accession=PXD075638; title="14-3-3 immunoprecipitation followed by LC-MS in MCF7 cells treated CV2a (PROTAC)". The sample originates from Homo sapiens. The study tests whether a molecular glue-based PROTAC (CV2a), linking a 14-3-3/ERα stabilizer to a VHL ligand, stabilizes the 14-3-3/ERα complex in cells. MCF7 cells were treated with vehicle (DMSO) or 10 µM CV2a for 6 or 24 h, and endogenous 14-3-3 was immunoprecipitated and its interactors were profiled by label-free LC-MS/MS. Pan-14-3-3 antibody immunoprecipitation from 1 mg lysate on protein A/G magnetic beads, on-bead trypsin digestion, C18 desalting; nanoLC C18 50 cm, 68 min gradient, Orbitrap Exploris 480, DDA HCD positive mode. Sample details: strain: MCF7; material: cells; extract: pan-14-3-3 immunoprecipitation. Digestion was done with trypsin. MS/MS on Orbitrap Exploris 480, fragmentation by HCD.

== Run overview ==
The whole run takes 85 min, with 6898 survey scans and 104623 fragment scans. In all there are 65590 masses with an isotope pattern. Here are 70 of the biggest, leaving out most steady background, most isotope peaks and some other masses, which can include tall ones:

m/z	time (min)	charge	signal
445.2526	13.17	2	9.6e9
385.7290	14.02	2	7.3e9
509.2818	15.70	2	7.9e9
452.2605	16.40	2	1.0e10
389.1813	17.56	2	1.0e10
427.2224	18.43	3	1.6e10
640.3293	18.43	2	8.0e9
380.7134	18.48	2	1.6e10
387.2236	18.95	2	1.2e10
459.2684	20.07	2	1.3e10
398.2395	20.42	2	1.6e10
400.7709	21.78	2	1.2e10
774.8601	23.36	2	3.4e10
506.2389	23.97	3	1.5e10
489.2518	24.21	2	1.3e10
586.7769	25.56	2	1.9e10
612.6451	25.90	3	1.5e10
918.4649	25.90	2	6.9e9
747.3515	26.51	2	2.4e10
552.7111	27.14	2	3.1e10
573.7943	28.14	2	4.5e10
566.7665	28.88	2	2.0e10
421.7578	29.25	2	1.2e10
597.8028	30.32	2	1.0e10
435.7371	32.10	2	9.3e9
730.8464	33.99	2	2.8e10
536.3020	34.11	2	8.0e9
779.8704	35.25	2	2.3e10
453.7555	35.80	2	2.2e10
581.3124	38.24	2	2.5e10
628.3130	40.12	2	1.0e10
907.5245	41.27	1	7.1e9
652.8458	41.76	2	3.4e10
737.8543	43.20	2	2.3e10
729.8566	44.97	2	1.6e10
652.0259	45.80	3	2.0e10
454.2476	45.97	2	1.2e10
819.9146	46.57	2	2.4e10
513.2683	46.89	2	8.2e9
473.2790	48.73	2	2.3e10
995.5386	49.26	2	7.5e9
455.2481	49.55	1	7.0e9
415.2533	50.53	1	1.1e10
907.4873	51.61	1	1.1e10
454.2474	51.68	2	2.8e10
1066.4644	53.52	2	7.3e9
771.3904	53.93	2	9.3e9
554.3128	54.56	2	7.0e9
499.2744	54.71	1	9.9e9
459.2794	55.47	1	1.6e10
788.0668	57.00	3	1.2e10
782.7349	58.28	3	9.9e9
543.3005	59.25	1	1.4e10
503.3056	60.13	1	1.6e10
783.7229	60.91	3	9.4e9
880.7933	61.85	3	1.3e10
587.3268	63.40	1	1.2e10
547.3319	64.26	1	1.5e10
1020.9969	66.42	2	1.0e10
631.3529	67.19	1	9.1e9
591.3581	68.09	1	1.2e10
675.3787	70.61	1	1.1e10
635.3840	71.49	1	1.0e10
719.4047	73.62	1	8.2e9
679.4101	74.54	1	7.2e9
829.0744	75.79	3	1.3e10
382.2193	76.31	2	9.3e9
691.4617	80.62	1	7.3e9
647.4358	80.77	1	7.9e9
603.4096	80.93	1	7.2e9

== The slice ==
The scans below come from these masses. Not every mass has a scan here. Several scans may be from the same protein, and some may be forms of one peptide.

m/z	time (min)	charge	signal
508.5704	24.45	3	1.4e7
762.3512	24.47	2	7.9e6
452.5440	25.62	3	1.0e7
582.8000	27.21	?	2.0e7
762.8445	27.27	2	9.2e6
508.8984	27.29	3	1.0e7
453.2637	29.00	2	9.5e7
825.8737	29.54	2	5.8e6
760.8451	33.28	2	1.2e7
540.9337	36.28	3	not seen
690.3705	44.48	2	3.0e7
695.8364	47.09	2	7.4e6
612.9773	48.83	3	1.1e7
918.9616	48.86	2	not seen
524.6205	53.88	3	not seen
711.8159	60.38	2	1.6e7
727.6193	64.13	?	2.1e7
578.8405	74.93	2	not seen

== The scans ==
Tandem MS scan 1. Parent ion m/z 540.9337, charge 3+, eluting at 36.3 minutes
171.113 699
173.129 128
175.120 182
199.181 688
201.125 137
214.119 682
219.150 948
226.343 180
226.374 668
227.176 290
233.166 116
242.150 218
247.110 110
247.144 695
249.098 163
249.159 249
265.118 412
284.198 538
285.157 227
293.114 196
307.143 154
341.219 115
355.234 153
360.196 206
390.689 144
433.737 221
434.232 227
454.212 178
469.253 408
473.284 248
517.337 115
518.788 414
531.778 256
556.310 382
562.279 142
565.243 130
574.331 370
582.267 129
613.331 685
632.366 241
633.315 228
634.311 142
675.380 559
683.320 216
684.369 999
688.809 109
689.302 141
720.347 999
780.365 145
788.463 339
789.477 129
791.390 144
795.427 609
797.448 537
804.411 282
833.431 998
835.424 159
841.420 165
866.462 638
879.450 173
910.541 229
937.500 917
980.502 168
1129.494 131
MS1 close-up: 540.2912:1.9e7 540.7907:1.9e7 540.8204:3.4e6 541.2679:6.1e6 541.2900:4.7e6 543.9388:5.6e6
Assignments: y2 307.143, y3 454.212, y4 582.267, y5 683.320, y6 780.365, y6^2+ 390.689, y9 1129.494, y9^2+ 565.243, b2 227.176, b3 355.234, b7 841.420, y11-18^2+ 688.809, y11-17^2+ 689.302, a2 199.181
First choice: LIQHFDSPTQFC[+57.0215]K, probability 90%
From: Protein furry homolog-like (FRYL, O94915)

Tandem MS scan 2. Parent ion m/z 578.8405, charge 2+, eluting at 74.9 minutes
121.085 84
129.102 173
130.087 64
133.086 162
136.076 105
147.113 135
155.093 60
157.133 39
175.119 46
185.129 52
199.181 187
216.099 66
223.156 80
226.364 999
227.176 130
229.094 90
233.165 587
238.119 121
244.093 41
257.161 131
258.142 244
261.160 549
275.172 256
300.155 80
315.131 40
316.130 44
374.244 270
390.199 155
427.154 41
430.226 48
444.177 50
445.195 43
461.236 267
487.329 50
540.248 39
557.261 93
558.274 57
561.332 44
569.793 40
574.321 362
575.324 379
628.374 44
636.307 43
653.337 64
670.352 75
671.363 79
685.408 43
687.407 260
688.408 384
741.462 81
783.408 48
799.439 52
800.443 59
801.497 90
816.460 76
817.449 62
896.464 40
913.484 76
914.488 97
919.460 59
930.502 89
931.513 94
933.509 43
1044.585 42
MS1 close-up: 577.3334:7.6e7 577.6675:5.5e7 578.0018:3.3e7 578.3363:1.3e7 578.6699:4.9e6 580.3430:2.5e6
Assignments: y2 261.160, y3 374.244, y6 688.408, y7 816.460, y8 930.502, b2 227.176, y6-17 671.363, y7-17 799.439, y8-17 913.484, a2 199.181, y8 isotope 931.513
First choice: LINQVNTIKN, probability 99%
From: Protein furry homolog-like (FRYL, O94915)

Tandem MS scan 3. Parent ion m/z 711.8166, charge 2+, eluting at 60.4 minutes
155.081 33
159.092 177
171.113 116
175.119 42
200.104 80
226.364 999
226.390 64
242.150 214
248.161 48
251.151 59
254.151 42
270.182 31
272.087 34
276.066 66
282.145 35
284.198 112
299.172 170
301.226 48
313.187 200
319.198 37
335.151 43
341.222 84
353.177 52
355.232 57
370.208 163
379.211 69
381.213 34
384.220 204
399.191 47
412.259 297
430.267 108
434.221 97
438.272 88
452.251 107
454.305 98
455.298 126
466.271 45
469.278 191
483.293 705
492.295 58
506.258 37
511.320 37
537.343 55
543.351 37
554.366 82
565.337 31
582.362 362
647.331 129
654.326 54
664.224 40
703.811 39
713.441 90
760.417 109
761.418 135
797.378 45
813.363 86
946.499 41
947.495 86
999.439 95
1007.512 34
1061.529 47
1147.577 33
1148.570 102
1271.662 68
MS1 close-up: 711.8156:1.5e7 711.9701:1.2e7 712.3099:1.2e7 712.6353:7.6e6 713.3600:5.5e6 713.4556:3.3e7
Assignments: y1 175.119, y2 335.151, y3 434.221, y5 647.331, y6 760.417, y7 946.499, y9 1147.577, b2 276.066, imm. W 159.092
First choice: DC[+57.0215]SNWINVVC[+57.0215]R, probability 90%
From: Protein furry homolog-like (FRYL, O94915)

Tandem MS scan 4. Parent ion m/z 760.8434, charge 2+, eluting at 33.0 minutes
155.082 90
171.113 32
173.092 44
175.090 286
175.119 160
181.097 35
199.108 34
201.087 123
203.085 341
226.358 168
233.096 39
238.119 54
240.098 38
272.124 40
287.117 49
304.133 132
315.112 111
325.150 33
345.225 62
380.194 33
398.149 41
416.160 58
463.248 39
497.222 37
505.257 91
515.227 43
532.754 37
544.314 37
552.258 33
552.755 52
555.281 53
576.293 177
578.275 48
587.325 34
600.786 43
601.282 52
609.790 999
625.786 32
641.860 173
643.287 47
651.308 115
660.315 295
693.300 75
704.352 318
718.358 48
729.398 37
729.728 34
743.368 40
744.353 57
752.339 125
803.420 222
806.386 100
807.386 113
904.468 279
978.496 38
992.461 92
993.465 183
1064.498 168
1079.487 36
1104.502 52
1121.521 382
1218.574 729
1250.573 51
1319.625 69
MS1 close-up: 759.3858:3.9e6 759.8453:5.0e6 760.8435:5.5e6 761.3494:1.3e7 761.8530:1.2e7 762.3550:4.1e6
Assignments: y1 175.119, y3 463.248, y4 578.275, y5 693.300, y6 806.386, y7 992.461, b2 201.087, b3 272.124, y8-17^2+ 552.258, a2 173.092, p-17^2+ 752.339
First choice: EAAEQWLDDC[+57.0215]KR, probability 90%
From: Protein furry homolog-like (FRYL, O94915)

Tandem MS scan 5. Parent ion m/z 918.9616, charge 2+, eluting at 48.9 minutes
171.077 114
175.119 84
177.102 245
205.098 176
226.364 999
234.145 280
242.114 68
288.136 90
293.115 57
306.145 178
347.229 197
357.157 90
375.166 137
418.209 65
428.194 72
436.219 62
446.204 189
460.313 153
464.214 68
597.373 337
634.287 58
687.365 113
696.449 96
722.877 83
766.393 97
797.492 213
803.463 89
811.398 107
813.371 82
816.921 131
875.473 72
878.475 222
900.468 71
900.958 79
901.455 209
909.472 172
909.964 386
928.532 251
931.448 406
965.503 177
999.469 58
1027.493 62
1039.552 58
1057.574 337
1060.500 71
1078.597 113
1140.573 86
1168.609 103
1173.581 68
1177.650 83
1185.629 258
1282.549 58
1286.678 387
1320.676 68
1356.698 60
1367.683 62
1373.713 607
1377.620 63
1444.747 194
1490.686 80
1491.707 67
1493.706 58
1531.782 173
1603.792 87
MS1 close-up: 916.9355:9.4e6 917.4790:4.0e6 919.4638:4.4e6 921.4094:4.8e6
Assignments: y2 234.145, y3 347.229, y4 460.313, y5 597.373, y6 696.449, y7 797.492, y8 928.532, y9 1057.574, y10 1185.629, y11 1286.678, y12 1373.713, y12^2+ 687.365, y13 1444.747, y13^2+ 722.877, y14 1531.782, y14^2+ 766.393, y15^2+ 816.921, b2 205.098, b3 306.145, b5 464.214, b13 1377.620, b14 1490.686, b15 1603.792, y9-18 1039.552, y10-17 1168.609, y12-17 1356.698, b3-18 288.136, b4-18 375.166, b5-18 446.204, b7-18 634.287, a2 177.102, a5 436.219, p-18^2+ 909.964
First choice: GFTSASTQEMTVHLLSK, probability 99%
From: Protein furry homolog-like (FRYL, O94915)

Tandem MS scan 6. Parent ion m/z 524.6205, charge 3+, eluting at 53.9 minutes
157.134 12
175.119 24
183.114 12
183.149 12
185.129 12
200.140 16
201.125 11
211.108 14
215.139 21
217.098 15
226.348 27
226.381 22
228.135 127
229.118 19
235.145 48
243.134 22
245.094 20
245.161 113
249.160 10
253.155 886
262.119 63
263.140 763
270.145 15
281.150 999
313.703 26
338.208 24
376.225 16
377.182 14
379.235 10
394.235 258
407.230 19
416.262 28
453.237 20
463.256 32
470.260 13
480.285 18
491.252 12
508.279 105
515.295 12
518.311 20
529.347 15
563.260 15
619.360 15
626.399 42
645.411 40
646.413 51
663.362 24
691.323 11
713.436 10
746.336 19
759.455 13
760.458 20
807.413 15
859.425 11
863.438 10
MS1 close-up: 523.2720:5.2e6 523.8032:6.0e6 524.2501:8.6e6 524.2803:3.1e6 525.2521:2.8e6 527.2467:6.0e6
Assignments: y1 175.119, y4 416.262, y5 529.347, y6 626.399, y6^2+ 313.703, y7 713.436, b6 746.336, b7 859.425
First choice: KMEVEELSPLALGR, probability 90%
From: M-phase inducer phosphatase 2 (CDC25B, P30305)

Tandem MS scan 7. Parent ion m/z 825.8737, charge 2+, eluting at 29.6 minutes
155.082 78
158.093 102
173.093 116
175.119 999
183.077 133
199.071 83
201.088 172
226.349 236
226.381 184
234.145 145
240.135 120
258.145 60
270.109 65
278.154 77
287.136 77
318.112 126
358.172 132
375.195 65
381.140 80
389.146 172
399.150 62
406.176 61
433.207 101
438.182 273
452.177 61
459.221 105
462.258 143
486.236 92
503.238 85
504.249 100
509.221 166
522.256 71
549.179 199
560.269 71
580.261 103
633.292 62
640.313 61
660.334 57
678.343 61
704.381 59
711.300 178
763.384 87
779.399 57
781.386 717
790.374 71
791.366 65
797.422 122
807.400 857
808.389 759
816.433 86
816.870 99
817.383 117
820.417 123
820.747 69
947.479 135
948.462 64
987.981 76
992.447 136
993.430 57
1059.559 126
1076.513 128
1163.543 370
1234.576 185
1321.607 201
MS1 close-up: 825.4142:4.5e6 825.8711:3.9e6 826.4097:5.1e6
Assignments: y2 234.145, y4 462.258, y6 704.381, y8 947.479, y9 1076.513, y10 1163.543, y11 1234.576, y12 1321.607, b2 201.088, b2-18 183.077, b4-18 399.150, a2 173.093, p-18^2+ 816.870
First choice: EAESASENEEIDISK, probability 99%
From: Protein furry homolog-like (FRYL, O94915)

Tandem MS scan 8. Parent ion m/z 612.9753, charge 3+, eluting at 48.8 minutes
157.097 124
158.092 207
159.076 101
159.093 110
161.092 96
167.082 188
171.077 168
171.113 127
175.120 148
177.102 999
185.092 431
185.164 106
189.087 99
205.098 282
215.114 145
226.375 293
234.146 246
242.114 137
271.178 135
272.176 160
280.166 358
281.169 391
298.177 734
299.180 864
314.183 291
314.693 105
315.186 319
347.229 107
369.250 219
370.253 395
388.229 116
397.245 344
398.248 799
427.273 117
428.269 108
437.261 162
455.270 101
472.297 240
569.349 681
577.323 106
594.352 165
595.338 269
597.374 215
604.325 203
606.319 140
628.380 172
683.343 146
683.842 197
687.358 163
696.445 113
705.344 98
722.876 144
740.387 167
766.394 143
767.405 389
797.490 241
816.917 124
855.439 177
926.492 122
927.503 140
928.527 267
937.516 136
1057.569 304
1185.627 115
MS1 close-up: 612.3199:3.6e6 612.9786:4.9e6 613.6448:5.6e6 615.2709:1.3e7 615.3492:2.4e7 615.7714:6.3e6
Same neutral mass as scan 5, in a different charge state and at about the same time. The peaks in common include scan 5's y7, y8, y9, y10, y12^2+, y13^2+, y14^2+ and y15^2+.
Assignments: y2 234.146, y3 347.229, y5 597.374, y6 696.445, y7 797.490, y8 928.527, y9 1057.569, y10 1185.627, y12^2+ 687.358, y13^2+ 722.876, y14^2+ 766.394, y15^2+ 816.917, b2 205.098, a2 177.102
First choice: GFTSASTQEMTVHLLSK, probability 99%
From: Protein furry homolog-like (FRYL, O94915)

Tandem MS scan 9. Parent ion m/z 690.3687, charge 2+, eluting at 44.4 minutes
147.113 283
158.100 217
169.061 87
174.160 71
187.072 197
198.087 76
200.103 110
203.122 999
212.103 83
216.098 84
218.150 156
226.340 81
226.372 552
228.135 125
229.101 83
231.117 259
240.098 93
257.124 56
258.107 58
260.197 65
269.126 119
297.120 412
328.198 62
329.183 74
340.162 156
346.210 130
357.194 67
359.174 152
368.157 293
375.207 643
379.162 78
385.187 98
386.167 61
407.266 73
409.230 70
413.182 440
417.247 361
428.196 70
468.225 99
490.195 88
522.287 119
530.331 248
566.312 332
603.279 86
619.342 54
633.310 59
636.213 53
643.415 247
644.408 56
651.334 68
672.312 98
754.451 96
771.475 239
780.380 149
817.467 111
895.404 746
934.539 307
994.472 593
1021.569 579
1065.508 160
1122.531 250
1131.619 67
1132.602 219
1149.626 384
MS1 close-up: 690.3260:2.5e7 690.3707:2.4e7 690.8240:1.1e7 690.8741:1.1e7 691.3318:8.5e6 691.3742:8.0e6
Assignments: y1 147.113, y2 218.150, y3 346.210, y4 417.247, y5 530.331, y6 643.415, y7 771.475, y8 934.539, y9 1021.569, y10 1149.626, b2 231.117, b3 359.174, y3-18 328.198, y3-17 329.183, y7-17 754.451, y10-18 1131.619, y10-17 1132.602, y10-18^2+ 566.312, b4-18 428.196, a2 203.122, int QS-18 198.087, int AQ 200.103, int QS 216.098, int VQ 228.135, int QSY 379.162
First choice: MVQSYQLLAQAK, probability 99%
From: Protein furry homolog-like (FRYL, O94915)

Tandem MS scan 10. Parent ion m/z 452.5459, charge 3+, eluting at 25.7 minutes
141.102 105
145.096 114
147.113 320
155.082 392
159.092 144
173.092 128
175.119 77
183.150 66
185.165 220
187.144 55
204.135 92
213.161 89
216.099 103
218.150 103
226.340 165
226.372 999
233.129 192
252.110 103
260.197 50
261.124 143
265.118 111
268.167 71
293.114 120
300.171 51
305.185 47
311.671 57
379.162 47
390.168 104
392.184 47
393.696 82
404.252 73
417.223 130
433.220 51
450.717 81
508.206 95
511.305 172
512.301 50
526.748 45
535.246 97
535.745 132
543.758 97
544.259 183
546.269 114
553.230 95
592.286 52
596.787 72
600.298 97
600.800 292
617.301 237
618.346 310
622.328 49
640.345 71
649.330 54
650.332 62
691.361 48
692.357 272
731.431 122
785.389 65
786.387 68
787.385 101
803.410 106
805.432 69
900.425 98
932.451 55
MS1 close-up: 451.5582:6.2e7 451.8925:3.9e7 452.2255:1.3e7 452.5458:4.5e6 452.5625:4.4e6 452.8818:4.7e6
Assignments: y1 147.113, y2 260.197, y5 511.305, y6 640.345, y7 803.410, y8 932.451, y10^2+ 596.787, b2 261.124, b4 553.230, y6-18 622.328, y6-18^2+ 311.671, y7-18 785.389, y7-17 786.387, y7-17^2+ 393.696, a2 233.129
First choice: YPYEYEGGHIK, probability 99%
From: M-phase inducer phosphatase 2 (CDC25B, P30305) (or a close relative)
Probably co-isolated: SQYEVMAEQNR (3+), giving y1 175.119, b2 216.099, b3 379.162, y3 417.223, b4 508.206, y4 546.269, y5 617.301

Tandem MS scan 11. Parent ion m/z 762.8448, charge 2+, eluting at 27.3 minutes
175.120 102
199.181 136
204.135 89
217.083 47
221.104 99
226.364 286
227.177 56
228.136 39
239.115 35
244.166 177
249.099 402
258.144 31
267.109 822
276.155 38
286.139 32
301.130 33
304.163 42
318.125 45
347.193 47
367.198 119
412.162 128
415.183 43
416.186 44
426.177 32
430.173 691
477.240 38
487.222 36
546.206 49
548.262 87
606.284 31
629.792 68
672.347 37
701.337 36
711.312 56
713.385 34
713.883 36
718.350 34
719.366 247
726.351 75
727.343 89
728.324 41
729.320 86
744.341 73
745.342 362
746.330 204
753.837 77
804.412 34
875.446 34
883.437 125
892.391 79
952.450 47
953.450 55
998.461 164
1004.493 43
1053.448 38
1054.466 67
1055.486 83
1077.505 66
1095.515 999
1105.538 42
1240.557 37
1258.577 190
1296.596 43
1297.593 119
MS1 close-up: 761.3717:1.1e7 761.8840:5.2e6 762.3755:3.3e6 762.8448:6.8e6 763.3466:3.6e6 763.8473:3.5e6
Assignments: y2 204.135, y3 367.198, y6 727.343, y8 883.437, y9 998.461, y10 1095.515, y10^2+ 548.262, y11 1258.577, y11^2+ 629.792, b2 267.109, b3 430.173, y10-18 1077.505, b2-18 249.099, b3-18 412.162, a2 239.115, p-18^2+ 753.837, int HY 301.130
First choice: EHYPN[+0.9840]GVC[+57.0215]TVYGK, probability 99%
From: F-actin-capping protein subunit alpha-2 (CAPZA2, P47755)

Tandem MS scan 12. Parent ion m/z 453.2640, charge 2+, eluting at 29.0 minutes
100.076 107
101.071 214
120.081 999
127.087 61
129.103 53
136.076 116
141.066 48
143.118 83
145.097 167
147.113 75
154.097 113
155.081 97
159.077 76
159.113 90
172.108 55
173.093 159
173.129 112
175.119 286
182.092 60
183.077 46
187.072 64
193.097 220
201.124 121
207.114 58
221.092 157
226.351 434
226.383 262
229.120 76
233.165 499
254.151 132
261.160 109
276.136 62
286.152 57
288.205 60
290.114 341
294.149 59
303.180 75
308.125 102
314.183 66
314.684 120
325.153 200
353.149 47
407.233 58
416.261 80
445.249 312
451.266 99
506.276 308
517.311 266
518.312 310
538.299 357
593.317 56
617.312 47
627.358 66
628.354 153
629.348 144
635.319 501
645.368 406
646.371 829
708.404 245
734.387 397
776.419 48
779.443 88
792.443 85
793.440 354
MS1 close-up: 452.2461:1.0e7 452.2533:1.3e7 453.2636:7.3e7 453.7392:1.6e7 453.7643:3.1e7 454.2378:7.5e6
Assignments: y1 175.119, y2 303.180, y3 416.261, y4 517.311, y5 645.368, y6 792.443, b2 261.160, y2-17 286.152, y5-18 627.358, y5-18^2+ 314.183, a2 233.165, imm. Q 101.071, imm. F 120.081
First choice: LFQTIQR, probability 99%
From: Protein furry homolog-like (FRYL, O94915)

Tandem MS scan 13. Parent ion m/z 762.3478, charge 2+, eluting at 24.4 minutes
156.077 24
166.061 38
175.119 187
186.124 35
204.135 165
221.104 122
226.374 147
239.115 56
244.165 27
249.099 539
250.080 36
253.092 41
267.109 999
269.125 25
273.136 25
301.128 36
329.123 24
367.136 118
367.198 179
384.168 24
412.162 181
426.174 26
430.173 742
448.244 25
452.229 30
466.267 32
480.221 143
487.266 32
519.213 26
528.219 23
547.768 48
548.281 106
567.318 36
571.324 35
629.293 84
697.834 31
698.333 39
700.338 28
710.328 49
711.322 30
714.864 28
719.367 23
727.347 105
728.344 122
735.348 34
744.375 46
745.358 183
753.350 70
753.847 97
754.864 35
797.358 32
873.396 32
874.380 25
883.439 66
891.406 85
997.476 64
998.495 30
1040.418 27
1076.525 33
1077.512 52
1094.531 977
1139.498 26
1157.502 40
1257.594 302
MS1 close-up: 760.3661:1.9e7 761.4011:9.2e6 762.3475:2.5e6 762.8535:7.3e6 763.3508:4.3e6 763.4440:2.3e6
Against scan 11, the neutral mass is about 0.99 Da lighter. The peaks in common include scan 11's b2, b3, y2, y3, y6 and y8. Moved by the same mass, divided by the ion's charge: that scan's y9 to 997.476, y10 to 1094.531, y10^2+ to 547.768, y11 to 1257.594, y11^2+ to 629.293.
Assignments: y2 204.135, y3 367.198, y4 466.267, y5 567.318, y6 727.347, y8 883.439, y9 997.476, y10 1094.531, y10^2+ 547.768, y11 1257.594, y11^2+ 629.293, y12^2+ 697.834, b2 267.109, b3 430.173, b7 797.358, b10 1157.502, y2-18 186.124, y6-17 710.328, y10-18 1076.525, y10-17 1077.512, b2-18 249.099, b3-18 412.162, b9-18 1040.418, b10-18 1139.498, a2 239.115, p-18^2+ 753.350, p-17^2+ 753.847, int PNG 269.125, int HY-28 273.136, int HY 301.128, y12^2+ isotope 698.333
First choice: EHYPNGVC[+57.0215]TVYGK, probability 90%
From: F-actin-capping protein subunit alpha-2 (CAPZA2, P47755)

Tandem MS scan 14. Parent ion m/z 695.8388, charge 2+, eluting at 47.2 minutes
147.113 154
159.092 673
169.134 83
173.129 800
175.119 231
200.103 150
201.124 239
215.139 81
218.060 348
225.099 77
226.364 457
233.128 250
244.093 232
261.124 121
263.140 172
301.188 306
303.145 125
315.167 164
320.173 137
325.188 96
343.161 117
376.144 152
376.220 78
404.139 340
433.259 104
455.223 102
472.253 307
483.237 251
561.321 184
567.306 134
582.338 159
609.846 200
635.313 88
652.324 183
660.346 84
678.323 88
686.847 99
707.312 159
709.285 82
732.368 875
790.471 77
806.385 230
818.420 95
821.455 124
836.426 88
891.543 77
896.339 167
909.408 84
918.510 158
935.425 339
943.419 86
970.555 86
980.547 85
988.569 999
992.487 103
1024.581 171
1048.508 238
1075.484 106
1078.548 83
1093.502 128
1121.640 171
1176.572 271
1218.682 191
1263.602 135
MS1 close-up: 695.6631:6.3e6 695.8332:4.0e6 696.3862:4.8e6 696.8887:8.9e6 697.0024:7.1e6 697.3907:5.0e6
Assignments: y1 175.119, y6 707.312, y7 806.385, y8 935.425, y9 1048.508, b3 244.093, b4 343.161, a4 315.167
First choice: AGDVIEVMDATNR, probability 90%
From: Rho guanine nucleotide exchange factor 4 (ARHGEF4, Q9NR80)
Probably co-isolated: C[+57.0215]GWPTTITVQTK (2+), giving y1 147.113, b2 218.060, y3 376.220, b3 404.139, y7 790.471, y9 988.569

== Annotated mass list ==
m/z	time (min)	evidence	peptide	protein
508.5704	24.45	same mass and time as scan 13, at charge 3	EHYPNGVC[+57.0215]TVYGK	CAPZA2
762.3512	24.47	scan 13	EHYPNGVC[+57.0215]TVYGK	CAPZA2
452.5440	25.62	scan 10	YPYEYEGGHIK	CDC25B (or a close relative)
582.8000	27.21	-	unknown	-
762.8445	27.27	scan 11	EHYPN[+0.9840]GVC[+57.0215]TVYGK	CAPZA2
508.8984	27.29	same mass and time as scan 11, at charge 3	EHYPN[+0.9840]GVC[+57.0215]TVYGK	CAPZA2
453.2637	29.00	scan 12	LFQTIQR	FRYL
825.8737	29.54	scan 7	EAESASENEEIDISK	FRYL
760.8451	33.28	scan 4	EAAEQWLDDC[+57.0215]KR	FRYL
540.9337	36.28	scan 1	LIQHFDSPTQFC[+57.0215]K	FRYL
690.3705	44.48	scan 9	MVQSYQLLAQAK	FRYL
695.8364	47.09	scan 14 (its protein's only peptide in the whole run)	AGDVIEVMDATNR	ARHGEF4 (rests on one peptide)
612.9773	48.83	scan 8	GFTSASTQEMTVHLLSK	FRYL
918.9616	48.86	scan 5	GFTSASTQEMTVHLLSK	FRYL
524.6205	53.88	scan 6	KMEVEELSPLALGR	CDC25B
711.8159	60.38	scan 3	DC[+57.0215]SNWINVVC[+57.0215]R	FRYL
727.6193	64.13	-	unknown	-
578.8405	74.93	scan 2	LINQVNTIKN	FRYL

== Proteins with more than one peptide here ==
- Scans 1, 2, 3, 4, 5, 7, 8, 9 and 12: 8 peptides of Protein furry homolog-like (FRYL, O94915). These scans cover residues 2066-2082, 2111-2123, 2159-2169, 2713-2719, 2794-2805, 2852-2861, 2881-2895 and 2992-3003 of its 3013 residues.
- Scans 6 and 10: 2 peptides of M-phase inducer phosphatase 2 (CDC25B, P30305). These scans cover residues 242-255 and 442-452 of its 580 residues. 1 of the peptides could also come from a close relative.